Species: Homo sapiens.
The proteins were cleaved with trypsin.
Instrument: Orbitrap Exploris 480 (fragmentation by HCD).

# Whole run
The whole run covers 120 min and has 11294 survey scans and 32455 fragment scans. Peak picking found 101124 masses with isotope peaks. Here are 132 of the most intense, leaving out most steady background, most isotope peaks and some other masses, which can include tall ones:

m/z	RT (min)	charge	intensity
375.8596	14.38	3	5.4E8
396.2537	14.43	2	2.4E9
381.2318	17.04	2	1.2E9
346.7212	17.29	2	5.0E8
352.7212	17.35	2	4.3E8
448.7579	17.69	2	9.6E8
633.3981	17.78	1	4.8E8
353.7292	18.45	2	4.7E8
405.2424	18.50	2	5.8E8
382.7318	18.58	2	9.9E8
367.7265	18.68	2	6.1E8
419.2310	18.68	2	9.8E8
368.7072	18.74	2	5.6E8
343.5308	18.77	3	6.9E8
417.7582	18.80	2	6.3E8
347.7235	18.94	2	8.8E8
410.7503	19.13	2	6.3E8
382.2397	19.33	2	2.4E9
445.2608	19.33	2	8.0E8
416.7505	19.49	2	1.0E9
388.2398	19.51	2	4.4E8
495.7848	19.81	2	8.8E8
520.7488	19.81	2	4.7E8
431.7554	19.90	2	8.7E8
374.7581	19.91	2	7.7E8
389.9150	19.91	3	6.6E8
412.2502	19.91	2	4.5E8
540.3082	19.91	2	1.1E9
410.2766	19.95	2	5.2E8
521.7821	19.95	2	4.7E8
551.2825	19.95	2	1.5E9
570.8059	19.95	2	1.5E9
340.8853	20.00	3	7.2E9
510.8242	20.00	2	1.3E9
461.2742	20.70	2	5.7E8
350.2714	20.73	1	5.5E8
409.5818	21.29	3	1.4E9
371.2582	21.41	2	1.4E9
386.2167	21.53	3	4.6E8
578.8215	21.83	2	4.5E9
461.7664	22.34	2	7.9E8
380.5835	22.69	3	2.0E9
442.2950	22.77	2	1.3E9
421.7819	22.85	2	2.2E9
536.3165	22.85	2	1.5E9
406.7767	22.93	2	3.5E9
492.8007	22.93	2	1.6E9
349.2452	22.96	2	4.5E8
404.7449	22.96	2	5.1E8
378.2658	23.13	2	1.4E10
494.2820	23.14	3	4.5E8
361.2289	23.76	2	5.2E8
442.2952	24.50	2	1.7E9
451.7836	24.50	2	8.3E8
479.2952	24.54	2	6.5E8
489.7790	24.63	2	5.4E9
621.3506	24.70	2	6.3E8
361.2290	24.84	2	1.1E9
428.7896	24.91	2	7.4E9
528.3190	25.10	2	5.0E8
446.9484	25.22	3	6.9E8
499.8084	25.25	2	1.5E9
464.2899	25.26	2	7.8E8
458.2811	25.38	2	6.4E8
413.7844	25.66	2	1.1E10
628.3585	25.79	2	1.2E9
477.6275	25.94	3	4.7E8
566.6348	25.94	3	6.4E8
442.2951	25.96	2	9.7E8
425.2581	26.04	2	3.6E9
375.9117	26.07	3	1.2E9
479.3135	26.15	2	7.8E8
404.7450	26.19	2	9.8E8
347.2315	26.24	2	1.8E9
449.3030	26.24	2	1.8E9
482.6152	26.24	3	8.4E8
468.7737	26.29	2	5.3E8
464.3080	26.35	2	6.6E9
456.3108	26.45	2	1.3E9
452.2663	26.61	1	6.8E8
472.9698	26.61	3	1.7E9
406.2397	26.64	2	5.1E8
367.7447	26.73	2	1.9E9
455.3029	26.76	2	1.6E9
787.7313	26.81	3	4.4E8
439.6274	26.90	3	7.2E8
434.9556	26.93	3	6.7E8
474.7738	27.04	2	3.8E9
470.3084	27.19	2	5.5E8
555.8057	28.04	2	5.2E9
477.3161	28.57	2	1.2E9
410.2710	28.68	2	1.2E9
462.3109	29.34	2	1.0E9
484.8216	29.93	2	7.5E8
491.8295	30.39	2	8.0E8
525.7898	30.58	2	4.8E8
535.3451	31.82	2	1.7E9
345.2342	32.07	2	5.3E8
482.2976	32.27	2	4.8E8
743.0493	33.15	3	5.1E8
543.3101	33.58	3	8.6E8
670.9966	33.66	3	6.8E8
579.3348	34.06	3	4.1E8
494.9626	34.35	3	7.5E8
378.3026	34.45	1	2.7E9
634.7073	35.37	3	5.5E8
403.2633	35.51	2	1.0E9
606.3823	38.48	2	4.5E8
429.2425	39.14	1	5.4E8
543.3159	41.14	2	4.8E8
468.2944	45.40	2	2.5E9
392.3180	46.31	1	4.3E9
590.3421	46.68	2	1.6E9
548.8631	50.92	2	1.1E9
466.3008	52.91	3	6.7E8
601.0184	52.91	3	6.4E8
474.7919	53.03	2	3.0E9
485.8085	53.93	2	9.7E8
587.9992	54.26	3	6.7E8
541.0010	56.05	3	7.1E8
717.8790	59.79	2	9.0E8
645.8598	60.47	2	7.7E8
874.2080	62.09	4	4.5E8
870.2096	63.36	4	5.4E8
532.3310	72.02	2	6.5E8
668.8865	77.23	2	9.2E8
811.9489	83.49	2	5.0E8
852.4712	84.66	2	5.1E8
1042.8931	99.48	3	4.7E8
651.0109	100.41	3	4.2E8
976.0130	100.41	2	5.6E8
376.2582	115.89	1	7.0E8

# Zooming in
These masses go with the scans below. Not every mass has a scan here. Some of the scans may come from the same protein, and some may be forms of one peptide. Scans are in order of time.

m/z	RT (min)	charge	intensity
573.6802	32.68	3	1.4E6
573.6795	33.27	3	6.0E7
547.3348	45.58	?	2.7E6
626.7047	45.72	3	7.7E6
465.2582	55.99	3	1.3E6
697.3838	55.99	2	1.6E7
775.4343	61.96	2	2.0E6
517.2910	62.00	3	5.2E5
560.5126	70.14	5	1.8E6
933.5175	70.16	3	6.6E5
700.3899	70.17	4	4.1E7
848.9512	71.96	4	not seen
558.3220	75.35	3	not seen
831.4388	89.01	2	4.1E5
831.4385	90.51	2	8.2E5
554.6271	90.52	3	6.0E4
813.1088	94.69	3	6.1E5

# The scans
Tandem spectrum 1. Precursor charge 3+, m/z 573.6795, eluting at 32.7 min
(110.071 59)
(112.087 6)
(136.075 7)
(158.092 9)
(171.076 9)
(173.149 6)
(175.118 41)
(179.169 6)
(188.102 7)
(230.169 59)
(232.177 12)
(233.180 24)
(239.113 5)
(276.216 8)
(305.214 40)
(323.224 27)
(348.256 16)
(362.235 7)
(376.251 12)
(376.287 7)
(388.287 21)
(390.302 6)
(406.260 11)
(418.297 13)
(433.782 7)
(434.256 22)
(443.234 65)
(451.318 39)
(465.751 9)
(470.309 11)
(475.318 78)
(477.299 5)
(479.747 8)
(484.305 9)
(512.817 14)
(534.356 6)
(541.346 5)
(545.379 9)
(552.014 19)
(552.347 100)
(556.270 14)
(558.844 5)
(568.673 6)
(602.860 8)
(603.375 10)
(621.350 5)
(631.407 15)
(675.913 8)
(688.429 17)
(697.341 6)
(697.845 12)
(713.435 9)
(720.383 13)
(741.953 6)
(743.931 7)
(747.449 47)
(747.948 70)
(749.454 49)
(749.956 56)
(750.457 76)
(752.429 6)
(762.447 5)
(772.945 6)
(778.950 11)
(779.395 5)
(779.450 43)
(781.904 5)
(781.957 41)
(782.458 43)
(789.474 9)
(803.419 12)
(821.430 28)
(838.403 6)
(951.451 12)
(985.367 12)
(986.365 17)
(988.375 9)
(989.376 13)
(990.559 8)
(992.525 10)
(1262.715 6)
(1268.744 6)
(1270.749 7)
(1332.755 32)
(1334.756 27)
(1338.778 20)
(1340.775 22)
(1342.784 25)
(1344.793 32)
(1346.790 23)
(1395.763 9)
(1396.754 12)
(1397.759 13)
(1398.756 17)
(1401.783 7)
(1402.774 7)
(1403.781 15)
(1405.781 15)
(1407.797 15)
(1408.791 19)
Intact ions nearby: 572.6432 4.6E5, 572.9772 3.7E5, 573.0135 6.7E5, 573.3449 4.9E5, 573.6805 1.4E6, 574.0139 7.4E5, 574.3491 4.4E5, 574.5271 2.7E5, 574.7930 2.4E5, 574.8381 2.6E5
Peak annotations: 451.318: y1 +K[TMTpro], 752.429: y4 +GPM[Oxidation], 434.256: b1 +[TMTpro]-E, 433.782: b2++ +K[TMTpro], 484.305: b3++ +T, 512.817: b4++ +G, 534.356: y2-CH4SO, 631.407: y3-CH4SO, 688.429: y4-CH4SO, 789.474: y5-CH4SO, 1268.744: y6-NH3, 406.260: a1, 552.347: p-CH4SO+++, 305.214: tag ion
Likeliest peptide: [TMTpro]-EK[TMTpro]TGPM[Oxidation]K[TMTpro]
Confidence: probable
Source protein: Fibronectin (FN1, P02751)

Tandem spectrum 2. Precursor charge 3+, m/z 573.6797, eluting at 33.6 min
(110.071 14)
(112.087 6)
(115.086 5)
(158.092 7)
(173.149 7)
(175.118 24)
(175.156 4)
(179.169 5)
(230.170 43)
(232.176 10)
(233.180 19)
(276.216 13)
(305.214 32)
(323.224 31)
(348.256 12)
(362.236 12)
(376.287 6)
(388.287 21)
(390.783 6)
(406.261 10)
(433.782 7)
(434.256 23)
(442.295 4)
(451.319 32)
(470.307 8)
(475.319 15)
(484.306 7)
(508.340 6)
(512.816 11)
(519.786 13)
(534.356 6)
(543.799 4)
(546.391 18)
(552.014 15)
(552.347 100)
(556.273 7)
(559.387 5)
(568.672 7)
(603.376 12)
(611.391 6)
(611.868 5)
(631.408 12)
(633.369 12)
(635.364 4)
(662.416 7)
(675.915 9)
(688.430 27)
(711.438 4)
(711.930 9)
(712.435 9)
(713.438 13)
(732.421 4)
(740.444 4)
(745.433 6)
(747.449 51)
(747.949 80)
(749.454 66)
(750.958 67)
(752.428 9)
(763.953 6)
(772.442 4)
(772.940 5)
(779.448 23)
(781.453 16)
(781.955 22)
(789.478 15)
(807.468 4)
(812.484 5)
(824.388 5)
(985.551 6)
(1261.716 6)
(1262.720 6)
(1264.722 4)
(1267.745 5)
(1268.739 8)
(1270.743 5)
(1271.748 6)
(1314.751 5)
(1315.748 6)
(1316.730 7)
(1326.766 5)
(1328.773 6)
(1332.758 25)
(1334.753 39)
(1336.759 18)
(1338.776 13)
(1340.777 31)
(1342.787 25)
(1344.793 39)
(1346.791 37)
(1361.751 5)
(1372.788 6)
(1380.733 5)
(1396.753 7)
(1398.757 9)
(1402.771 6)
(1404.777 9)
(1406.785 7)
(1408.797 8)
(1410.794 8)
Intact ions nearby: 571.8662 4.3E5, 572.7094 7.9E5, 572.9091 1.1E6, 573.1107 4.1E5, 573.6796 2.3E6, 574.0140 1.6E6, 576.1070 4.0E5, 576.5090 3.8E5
The same precursor as scan 1. Recurring here: scan 1's b1, b2++, b3++, b4++, y1 and y4.
Peak annotations: 451.319: y1 +K[TMTpro], 752.428: y4 +GPM[Oxidation], 434.256: b1 +[TMTpro]-E, 433.782: b2++ +K[TMTpro], 484.306: b3++ +T, 512.816: b4++ +G, 534.356: y2-CH4SO, 631.408: y3-CH4SO, 688.430: y4-CH4SO, 789.478: y5-CH4SO, 406.261: a1, 552.347: p-CH4SO+++, 305.214: tag ion
Likeliest peptide: [TMTpro]-EK[TMTpro]TGPM[Oxidation]K[TMTpro]
Confidence: probable
Source protein: Fibronectin (FN1, P02751)

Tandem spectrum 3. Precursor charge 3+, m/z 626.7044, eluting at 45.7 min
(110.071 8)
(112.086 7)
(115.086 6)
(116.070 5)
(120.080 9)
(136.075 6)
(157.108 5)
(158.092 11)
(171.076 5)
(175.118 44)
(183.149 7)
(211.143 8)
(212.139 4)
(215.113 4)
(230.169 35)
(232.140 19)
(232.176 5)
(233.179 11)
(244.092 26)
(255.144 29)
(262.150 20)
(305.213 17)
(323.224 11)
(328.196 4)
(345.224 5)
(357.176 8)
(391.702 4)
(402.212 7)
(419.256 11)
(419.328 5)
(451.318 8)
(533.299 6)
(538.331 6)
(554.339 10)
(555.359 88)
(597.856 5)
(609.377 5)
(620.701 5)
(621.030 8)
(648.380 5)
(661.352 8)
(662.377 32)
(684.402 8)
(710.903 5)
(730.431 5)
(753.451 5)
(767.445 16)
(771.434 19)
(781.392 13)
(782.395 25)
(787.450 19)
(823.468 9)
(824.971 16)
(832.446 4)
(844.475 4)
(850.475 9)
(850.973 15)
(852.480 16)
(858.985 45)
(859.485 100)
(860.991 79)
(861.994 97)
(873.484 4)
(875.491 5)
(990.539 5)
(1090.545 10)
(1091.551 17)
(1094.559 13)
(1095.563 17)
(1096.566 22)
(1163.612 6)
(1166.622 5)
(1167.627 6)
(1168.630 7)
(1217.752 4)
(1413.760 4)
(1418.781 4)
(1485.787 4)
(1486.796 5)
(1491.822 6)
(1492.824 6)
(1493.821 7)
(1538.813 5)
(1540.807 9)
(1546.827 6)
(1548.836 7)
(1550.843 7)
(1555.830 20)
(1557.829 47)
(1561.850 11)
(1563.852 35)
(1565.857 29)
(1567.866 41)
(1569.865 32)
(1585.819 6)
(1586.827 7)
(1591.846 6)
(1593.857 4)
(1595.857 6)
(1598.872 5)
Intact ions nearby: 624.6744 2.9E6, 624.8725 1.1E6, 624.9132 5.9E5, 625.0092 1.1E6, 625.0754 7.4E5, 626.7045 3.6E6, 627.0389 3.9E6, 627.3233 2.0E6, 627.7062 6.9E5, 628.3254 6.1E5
Peak annotations: -
Likeliest peptide: not identified

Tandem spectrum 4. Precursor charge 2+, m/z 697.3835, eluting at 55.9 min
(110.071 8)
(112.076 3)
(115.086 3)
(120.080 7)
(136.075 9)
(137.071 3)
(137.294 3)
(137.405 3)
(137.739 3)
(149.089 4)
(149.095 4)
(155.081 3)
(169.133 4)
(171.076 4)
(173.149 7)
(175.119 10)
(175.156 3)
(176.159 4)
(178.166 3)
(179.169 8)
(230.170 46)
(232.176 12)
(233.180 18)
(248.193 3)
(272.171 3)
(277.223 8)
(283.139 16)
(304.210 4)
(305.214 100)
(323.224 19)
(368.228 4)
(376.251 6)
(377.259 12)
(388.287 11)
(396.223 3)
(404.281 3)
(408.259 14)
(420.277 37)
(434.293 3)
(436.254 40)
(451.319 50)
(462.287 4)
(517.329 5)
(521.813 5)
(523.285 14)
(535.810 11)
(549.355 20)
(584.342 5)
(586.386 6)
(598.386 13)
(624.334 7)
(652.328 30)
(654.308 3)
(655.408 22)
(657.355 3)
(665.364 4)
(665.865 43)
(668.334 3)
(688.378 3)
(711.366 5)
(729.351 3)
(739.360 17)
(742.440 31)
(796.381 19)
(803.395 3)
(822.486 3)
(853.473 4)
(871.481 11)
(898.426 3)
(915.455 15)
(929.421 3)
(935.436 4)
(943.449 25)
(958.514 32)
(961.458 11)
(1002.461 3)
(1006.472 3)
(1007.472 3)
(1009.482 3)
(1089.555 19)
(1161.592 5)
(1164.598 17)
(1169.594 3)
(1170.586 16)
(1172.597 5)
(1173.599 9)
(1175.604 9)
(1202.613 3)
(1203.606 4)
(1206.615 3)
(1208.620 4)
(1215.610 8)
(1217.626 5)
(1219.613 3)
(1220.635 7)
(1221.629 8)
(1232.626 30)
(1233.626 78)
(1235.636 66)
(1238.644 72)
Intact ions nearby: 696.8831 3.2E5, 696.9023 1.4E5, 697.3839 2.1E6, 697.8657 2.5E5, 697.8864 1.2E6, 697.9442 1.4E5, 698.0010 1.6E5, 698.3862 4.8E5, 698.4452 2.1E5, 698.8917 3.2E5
Peak annotations: 451.319: y1 +K[TMTpro], 598.386: y2 +F, 655.408: y3 +G, 742.440: y4 +S, 871.481: y5 +E, 958.514: y6 +S, 436.254: b1 +[TMTpro]-M, 523.285: b2 +S, 652.328: b3 +E, 739.360: b4 +S, 796.381: b5 +G, 943.449: b6 +F, 434.293: y1-NH3, 853.473: y5-H2O, 408.259: a1, 624.334: a3, 711.366: a4, 915.455: a6, 688.378: p-H2O++, 120.080: Imm-F, 305.214: tag ion
Likeliest peptide: [TMTpro]-MSESGFK[TMTpro]
Confidence: confident
Source protein: Fibronectin (FN1, P02751)

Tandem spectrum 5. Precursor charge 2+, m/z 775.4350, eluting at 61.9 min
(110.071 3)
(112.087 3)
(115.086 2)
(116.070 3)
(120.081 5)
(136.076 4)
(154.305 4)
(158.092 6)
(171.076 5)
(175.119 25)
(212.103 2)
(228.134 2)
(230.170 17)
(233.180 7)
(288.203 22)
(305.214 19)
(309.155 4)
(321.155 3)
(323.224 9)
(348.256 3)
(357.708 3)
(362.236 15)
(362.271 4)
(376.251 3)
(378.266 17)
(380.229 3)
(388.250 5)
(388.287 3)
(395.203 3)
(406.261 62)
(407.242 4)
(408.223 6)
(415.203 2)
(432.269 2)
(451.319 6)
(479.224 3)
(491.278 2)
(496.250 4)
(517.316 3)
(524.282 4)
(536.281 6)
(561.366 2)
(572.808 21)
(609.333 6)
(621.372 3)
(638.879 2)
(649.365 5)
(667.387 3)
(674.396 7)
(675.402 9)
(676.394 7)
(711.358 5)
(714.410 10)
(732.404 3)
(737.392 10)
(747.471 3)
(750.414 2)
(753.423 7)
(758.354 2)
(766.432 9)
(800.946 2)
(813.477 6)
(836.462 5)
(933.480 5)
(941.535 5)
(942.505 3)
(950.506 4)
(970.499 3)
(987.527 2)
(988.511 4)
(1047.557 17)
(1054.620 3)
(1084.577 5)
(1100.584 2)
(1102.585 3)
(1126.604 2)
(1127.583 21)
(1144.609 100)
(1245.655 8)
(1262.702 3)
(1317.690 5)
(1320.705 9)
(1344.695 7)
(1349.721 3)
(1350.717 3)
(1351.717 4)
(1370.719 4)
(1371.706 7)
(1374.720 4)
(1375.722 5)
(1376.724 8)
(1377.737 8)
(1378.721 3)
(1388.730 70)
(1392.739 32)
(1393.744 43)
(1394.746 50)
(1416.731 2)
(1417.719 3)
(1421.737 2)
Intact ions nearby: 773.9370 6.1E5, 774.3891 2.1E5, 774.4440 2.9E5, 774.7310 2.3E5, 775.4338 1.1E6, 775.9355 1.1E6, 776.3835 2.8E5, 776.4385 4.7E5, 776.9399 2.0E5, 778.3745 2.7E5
Peak annotations: 175.119: y1 +R, 395.203: y3 +GY, 496.250: y4 +T, 609.333: y5 +L, 737.392: y6 +Q, 836.462: y7 +V, 950.506: y8 +N, 1047.557: y9 +P, 524.282: y9++, 1144.609: y10 +P, 572.808: y10++, 406.261: b1 +[TMTpro]-T, 714.410: b4 +PPN, 813.477: b5 +V, 941.535: b6 +Q, 1054.620: b7 +L, 158.092: y1-NH3, 321.155: y2-NH3, 479.224: y4-NH3, 933.480: y8-NH3, 1126.604: y10-H2O, 1127.583: y10-NH3, 378.266: a1, 766.432: p-H2O++, 309.155: int PPN, 408.223: int PPNV, 536.281: int PPNVQ, 649.365: int PPNVQL, 112.087: Imm-R-NH3, 136.076: Imm-Y, 305.214: tag ion
Likeliest peptide: [TMTpro]-TPPNVQLTGYR
Confidence: confident
Source protein: Fibronectin (FN1, P02751)

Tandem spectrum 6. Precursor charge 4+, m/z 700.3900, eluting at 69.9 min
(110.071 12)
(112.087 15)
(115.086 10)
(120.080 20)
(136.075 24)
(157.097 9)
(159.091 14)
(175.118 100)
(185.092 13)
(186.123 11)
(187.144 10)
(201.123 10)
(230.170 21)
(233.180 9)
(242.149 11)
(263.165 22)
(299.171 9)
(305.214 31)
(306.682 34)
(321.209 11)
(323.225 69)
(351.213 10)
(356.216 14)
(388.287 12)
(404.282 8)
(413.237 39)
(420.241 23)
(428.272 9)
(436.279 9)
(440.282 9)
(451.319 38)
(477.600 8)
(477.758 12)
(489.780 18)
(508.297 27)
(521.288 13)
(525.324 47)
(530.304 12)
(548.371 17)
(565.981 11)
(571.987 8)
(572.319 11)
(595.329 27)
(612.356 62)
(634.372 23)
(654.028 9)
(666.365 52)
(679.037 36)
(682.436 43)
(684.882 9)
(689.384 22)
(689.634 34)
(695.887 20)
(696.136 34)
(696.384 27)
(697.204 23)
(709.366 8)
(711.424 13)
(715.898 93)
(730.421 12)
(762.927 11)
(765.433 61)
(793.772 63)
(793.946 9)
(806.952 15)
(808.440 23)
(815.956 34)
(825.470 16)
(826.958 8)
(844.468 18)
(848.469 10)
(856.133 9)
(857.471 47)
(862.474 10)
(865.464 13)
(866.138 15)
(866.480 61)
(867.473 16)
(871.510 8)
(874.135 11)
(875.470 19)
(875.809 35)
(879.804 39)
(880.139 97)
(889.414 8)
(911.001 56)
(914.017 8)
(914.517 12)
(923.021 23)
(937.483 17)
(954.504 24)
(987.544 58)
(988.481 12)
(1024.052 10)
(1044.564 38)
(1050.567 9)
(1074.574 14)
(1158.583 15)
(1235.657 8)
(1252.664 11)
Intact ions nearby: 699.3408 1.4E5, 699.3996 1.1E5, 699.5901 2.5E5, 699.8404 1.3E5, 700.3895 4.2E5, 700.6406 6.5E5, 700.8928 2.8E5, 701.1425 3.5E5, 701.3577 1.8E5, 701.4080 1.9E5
Peak annotations: 175.118: y1 +R, 428.272: y3 +PR, 525.324: y4 +P, 263.165: y4++, 612.356: y5 +S, 306.682: y5++, 711.424: y6 +V, 356.216: y6++, 825.470: y7 +N, 413.237: y7++, 954.504: y8 +E, 477.758: y8++, 684.882: y12++, 762.927: y14++ +GV, 826.958: y15++ +Q, 862.474: y16++ +A, 911.001: y17++ +P, 793.772: y22+++, 420.241: b1 +[TMTpro]-D, 521.288: b2 +T, 634.372: b3 +L, 489.780: b6++ +TSR, 666.365: b10++, 715.898: b11++ +V, 765.433: b12++ +V, 815.956: b13++ +T, 866.480: b14++ +T, 923.021: b15++ +L, 987.544: b16++ +E, 1044.564: b17++ +N, 508.297: y4-NH3, 595.329: y5-NH3, 808.440: y7-NH3, 937.483: y8-NH3, 1050.567: y9-NH3, 1252.664: y11-NH3, 1024.052: y19-NH3++, 1074.574: y20-NH3++, 806.952: b13-H2O++, 857.471: b14-H2O++, 914.017: b15-H2O++, 914.517: b15-NH3++, 695.887: p-H2O++++, 696.136: p-NH3++++, 157.097: int GV, 185.092: int SP, 201.123: int VT, 351.213: int PPR, 112.087: Imm-R-NH3, 305.214: tag ion, 696.384: p-NH3++++ isotope
Likeliest peptide: [TMTpro]-DTLTSRPAQGVVTTLENVSPPRR
Confidence: confident
Source protein: Fibronectin (FN1, P02751)

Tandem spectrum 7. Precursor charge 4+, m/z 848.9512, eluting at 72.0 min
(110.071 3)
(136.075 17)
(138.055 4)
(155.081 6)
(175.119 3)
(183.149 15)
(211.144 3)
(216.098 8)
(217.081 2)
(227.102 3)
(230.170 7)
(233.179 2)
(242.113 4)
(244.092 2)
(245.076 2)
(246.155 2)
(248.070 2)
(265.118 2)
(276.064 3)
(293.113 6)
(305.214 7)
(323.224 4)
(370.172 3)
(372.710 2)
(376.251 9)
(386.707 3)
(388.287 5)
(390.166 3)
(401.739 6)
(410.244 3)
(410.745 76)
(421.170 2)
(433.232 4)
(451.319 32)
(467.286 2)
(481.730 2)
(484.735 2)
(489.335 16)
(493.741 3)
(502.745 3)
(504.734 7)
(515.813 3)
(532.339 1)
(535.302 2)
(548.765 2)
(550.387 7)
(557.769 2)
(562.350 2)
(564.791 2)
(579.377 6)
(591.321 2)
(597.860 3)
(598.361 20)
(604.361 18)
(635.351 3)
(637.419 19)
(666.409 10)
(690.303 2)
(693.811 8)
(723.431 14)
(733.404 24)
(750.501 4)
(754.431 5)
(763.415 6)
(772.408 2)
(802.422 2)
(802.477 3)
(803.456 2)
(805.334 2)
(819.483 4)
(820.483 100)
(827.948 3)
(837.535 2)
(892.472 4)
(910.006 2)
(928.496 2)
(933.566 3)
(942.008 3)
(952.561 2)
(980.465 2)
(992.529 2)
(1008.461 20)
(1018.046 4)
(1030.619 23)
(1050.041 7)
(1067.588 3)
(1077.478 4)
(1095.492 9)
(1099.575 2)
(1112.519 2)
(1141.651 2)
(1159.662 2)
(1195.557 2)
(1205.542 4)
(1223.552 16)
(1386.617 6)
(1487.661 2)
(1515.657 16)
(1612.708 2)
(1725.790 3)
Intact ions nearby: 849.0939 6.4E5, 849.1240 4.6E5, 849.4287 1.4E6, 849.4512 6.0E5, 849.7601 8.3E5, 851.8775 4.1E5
Peak annotations: 451.319: y1 +K[TMTpro], 550.387: y2 +V, 637.419: y3 +S, 750.501: y4 +I, 837.535: y5 +S, 952.561: y6 +N[Deamidated], 1067.588: y7 +D, 535.302: b2 +[TMTpro]-TE, 763.415: b4 +ID, 598.361: b5++ +K[TMTpro], 754.431: b8++ +PSQ, 827.948: b9++ +M[Oxidation], 892.472: b10++ +Q[Deamidated], 942.008: b11++ +V, 992.529: b12++ +T, 1050.041: b13++ +D, 1099.575: b14++ +V, 305.214: tag ion
Likeliest peptide: [TMTpro]-TEIDK[TMTpro]PSQM[Oxidation]Q[Deamidated]VTDVQDN[Deamidated]SISVK[TMTpro]
Confidence: probable
Source protein: Fibronectin (FN1, P02751)

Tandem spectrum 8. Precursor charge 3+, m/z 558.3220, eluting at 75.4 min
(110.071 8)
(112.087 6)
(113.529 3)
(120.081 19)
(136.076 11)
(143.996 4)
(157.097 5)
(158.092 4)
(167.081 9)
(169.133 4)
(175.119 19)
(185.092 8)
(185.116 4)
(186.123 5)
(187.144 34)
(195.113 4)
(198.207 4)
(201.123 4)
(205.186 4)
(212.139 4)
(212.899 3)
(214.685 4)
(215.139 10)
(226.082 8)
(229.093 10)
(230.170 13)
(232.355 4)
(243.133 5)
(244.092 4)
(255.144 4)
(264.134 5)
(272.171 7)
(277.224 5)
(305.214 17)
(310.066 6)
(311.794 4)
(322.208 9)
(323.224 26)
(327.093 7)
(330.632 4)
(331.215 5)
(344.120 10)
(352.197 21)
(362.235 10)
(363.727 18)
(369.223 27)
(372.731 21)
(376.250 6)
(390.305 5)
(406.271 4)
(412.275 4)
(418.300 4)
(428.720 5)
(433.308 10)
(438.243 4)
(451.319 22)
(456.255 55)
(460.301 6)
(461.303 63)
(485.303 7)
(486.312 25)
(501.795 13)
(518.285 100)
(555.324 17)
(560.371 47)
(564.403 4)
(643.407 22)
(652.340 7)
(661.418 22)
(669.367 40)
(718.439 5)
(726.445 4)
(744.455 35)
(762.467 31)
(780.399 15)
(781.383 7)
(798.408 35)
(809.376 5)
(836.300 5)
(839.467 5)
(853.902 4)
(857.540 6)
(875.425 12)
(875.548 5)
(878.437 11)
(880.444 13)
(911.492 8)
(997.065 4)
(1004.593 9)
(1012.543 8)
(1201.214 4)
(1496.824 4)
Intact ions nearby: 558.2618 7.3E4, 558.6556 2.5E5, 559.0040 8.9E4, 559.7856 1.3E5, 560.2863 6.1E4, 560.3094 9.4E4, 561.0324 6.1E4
Peak annotations: 175.119: y1 +R, 272.171: y2 +P, 369.223: y3 +P, 185.116: y3++, 456.255: y4 +S, 555.324: y5 +V, 669.367: y6 +N, 798.408: y7 +E, 911.492: y8 +L, 1012.543: y9 +T, 362.235: b1 +[TMTpro]-G, 461.303: b2 +V, 560.371: b3 +V, 661.418: b4 +T, 762.467: b5 +T, 875.548: b6 +L, 1004.593: b7 +E, 158.092: y1-NH3, 255.144: y2-NH3, 352.197: y3-NH3, 438.243: y4-H2O, 652.340: y6-NH3, 780.399: y7-H2O, 781.383: y7-NH3, 643.407: b4-H2O, 744.455: b5-H2O, 857.540: b6-H2O, 433.308: a2, 157.097: int SP-CO, 167.081: int SP-H2O, 185.092: int SP, 187.144: int TL-CO, 195.113: int PP, 201.123: int VT, 215.139: int TL, 226.082: int EN-H2O, 243.133: int LE, 244.092: int EN, 112.087: Imm-R-NH3, 305.214: tag ion
Likeliest peptide: [TMTpro]-GVVTTLENVSPPR
Confidence: confident
Source protein: Fibronectin (FN1, P02751)

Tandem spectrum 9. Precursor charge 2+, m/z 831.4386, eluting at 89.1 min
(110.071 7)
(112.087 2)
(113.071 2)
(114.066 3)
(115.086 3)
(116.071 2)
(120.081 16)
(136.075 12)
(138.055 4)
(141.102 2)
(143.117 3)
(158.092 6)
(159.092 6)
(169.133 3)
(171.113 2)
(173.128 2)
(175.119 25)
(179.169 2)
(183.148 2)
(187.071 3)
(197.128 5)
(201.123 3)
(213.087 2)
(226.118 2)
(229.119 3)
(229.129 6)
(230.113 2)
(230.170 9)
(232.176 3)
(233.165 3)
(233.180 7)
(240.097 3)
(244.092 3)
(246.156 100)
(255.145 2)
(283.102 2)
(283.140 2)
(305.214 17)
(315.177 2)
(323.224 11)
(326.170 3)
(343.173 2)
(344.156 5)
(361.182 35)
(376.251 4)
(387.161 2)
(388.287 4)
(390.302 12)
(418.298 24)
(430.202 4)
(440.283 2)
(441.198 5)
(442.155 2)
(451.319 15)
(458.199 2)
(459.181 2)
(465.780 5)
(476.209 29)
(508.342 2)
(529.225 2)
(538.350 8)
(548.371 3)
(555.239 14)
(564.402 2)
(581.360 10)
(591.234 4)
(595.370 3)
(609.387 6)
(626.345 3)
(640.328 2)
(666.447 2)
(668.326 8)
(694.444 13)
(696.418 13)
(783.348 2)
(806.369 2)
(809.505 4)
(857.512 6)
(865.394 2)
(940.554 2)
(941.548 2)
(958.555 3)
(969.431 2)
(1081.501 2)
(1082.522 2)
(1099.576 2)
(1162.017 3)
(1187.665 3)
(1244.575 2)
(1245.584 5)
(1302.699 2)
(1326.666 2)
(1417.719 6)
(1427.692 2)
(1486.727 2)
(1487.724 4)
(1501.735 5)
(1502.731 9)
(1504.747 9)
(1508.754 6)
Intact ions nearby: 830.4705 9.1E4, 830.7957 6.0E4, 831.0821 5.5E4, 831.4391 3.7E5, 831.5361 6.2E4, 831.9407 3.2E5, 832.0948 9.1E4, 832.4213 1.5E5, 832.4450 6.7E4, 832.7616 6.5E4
Peak annotations: 175.119: y1 +R, 246.156: y2 +A, 361.182: y3 +N[Deamidated], 476.209: y4 +D, 591.234: y5 +N[Deamidated], 1244.575: y10, 418.298: b1 +[TMTpro]-I, 581.360: b2 +Y, 694.444: b3 +L, 857.512: b4 +Y, 958.555: b5 +T, 158.092: y1-NH3, 229.129: y2-NH3, 343.173: y3-H2O, 344.156: y3-NH3, 458.199: y4-H2O, 459.181: y4-NH3, 390.302: a1, 666.447: a3, 187.071: int N[Deamidated]A, 201.123: int LN[Deamidated]-CO, 229.119: int LN[Deamidated], 112.087: Imm-R-NH3, 136.075: Imm-Y, 305.214: tag ion
Likeliest peptide: [TMTpro]-IYLYTLN[Deamidated]DN[Deamidated]AR
Confidence: confident
Source protein: Fibronectin (FN1, P02751)

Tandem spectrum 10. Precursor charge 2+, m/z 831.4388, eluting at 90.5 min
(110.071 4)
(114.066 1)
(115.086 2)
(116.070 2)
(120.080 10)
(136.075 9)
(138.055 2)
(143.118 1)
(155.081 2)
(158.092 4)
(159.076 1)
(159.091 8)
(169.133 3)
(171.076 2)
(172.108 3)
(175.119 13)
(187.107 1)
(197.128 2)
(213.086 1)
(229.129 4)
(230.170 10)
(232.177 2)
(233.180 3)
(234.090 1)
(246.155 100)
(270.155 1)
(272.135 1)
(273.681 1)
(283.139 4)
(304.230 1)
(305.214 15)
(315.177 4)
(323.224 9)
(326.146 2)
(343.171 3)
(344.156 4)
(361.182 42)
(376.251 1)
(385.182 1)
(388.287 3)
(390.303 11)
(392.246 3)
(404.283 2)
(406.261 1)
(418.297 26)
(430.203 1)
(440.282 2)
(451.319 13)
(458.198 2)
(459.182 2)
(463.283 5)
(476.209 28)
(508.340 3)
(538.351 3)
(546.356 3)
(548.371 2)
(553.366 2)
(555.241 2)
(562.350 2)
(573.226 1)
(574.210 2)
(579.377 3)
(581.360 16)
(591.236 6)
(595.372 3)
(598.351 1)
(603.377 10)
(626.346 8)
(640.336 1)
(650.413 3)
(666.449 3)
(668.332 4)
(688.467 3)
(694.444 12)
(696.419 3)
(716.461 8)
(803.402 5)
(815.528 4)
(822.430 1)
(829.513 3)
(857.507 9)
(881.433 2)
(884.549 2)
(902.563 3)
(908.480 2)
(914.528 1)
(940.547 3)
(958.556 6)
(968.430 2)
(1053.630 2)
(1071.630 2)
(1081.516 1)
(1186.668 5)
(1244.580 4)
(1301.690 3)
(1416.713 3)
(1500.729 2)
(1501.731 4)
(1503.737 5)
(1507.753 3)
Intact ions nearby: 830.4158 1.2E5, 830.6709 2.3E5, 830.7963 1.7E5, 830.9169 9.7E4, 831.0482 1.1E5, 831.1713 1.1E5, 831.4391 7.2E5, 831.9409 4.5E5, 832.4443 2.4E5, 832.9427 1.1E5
The same precursor as scan 9. Recurring here: that scan's b4, b5, y1, y2, y3, y4, y5 and y10.
Peak annotations: 175.119: y1 +R, 246.155: y2 +A, 361.182: y3 +N[Deamidated], 476.209: y4 +D, 591.236: y5 +N[Deamidated], 968.430: y8 +YTL, 1081.516: y9 +L, 1244.580: y10 +Y, 418.297: b1 +[TMTpro]-I, 581.360: b2 +Y, 694.444: b3 +L, 857.507: b4 +Y, 958.556: b5 +T, 1071.630: b6 +L, 1186.668: b7 +N[Deamidated], 1301.690: b8 +D, 1416.713: b9 +N[Deamidated], 158.092: y1-NH3, 229.129: y2-NH3, 343.171: y3-H2O, 344.156: y3-NH3, 458.198: y4-H2O, 459.182: y4-NH3, 573.226: y5-H2O, 574.210: y5-NH3, 940.547: b5-H2O, 1053.630: b6-H2O, 390.303: a1, 553.366: a2, 666.449: a3, 829.513: a4, 822.430: p-H2O++, 136.075: Imm-Y, 305.214: tag ion
Likeliest peptide: [TMTpro]-IYLYTLN[Deamidated]DN[Deamidated]AR
Confidence: confident
Source protein: Fibronectin (FN1, P02751)

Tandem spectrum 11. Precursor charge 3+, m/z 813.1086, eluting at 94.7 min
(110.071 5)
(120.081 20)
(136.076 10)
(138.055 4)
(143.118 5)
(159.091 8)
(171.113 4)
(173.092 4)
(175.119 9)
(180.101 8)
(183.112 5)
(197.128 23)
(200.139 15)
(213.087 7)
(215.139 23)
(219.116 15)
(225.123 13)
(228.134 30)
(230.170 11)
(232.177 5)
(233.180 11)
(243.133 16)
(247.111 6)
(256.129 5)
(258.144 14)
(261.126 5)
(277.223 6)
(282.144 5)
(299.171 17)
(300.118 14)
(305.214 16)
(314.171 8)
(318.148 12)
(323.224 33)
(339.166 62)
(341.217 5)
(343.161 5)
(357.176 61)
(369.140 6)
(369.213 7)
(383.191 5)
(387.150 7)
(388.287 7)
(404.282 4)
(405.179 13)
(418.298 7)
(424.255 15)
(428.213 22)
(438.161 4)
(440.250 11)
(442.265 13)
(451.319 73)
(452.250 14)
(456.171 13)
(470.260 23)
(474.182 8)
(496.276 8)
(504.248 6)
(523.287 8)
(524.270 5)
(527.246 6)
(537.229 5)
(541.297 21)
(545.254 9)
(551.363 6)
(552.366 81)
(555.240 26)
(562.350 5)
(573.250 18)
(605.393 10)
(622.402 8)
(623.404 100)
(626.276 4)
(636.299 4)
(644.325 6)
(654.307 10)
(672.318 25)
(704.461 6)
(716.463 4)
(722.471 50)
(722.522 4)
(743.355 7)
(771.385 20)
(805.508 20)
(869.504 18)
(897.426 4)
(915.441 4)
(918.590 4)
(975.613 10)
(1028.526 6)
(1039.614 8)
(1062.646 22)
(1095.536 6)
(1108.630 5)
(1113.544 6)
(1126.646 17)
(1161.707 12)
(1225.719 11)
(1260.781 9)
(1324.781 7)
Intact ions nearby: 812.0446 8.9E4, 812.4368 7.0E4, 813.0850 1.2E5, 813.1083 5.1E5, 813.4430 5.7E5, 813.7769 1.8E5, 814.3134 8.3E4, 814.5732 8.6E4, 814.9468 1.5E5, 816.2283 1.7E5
Peak annotations: 451.319: y1 +K[TMTpro], 552.366: y2 +T, 623.404: y3 +A, 722.471: y4 +V, 869.504: y5 +M[Oxidation], 1039.614: y7 +GL, 1126.646: y8 +S, 1225.719: y9 +V, 1324.781: y10 +V, 243.133: b2 +EI, 357.176: b3 +N, 470.260: b4 +L, 541.297: b5 +A, 1113.544: b11, 605.393: y3-H2O, 704.461: y4-H2O, 805.508: y5-CH4SO, 918.590: y6-CH4SO, 975.613: y7-CH4SO, 1062.646: y8-CH4SO, 1108.630: y8-H2O, 1161.707: y9-CH4SO, 1260.781: y10-CH4SO, 225.123: b2-H2O, 339.166: b3-H2O, 452.250: b4-H2O, 523.287: b5-H2O, 524.270: b5-NH3, 1095.536: b11-H2O, 215.139: a2, 442.265: a4, 143.118: int GL-CO, 171.113: int GL, 173.092: int AT, 200.139: int IN-CO, 213.087: int PD, 219.116: int M[Oxidation]V-CO, 228.134: int IN, 247.111: int M[Oxidation]V, 258.144: int SGL, 261.126: int LM[Oxidation], 299.171: int NLA, 300.118: int PDS, 318.148: int GLM[Oxidation], 341.217: int INL, 387.150: int PDSS, 405.179: int SGLM[Oxidation], 474.182: int PDSSS, 573.250: int PDSSSV, 305.214: tag ion
Likeliest peptide: EINLAPDSSSVVVSGLM[Oxidation]VATK[TMTpro]
Confidence: confident
Source protein: Fibronectin (FN1, P02751)

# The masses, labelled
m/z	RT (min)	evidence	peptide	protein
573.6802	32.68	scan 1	[TMTpro]-EK[TMTpro]TGPM[Oxidation]K[TMTpro]	FN1
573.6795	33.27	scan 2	[TMTpro]-EK[TMTpro]TGPM[Oxidation]K[TMTpro]	FN1
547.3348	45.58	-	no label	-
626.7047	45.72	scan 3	no label	-
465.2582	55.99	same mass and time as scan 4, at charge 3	[TMTpro]-MSESGFK[TMTpro]	FN1
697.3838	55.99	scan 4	[TMTpro]-MSESGFK[TMTpro]	FN1
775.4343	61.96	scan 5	[TMTpro]-TPPNVQLTGYR	FN1
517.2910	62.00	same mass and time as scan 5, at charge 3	[TMTpro]-TPPNVQLTGYR	FN1
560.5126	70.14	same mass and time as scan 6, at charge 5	[TMTpro]-DTLTSRPAQGVVTTLENVSPPRR	FN1
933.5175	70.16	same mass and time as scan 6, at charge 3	[TMTpro]-DTLTSRPAQGVVTTLENVSPPRR	FN1
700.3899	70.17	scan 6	[TMTpro]-DTLTSRPAQGVVTTLENVSPPRR	FN1
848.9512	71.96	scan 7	[TMTpro]-TEIDK[TMTpro]PSQM[Oxidation]Q[Deamidated]VTDVQDN[Deamidated]SISVK[TMTpro]	FN1
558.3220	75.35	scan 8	[TMTpro]-GVVTTLENVSPPR	FN1
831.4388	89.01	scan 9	[TMTpro]-IYLYTLN[Deamidated]DN[Deamidated]AR	FN1
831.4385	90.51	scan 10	[TMTpro]-IYLYTLN[Deamidated]DN[Deamidated]AR	FN1
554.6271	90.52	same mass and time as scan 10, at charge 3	[TMTpro]-IYLYTLN[Deamidated]DN[Deamidated]AR	FN1
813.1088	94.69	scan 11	EINLAPDSSSVVVSGLM[Oxidation]VATK[TMTpro]	FN1

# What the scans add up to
- Scans 1, 2, 4, 5, 6, 7, 8, 9, 10 and 11: 8 peptides of Fibronectin (FN1, P02751). These scans cover residues 1631-1652, 1834-1844, 1851-1878, 1888-1910, 1972-1982 and 2315-2321 of its 2477 residues.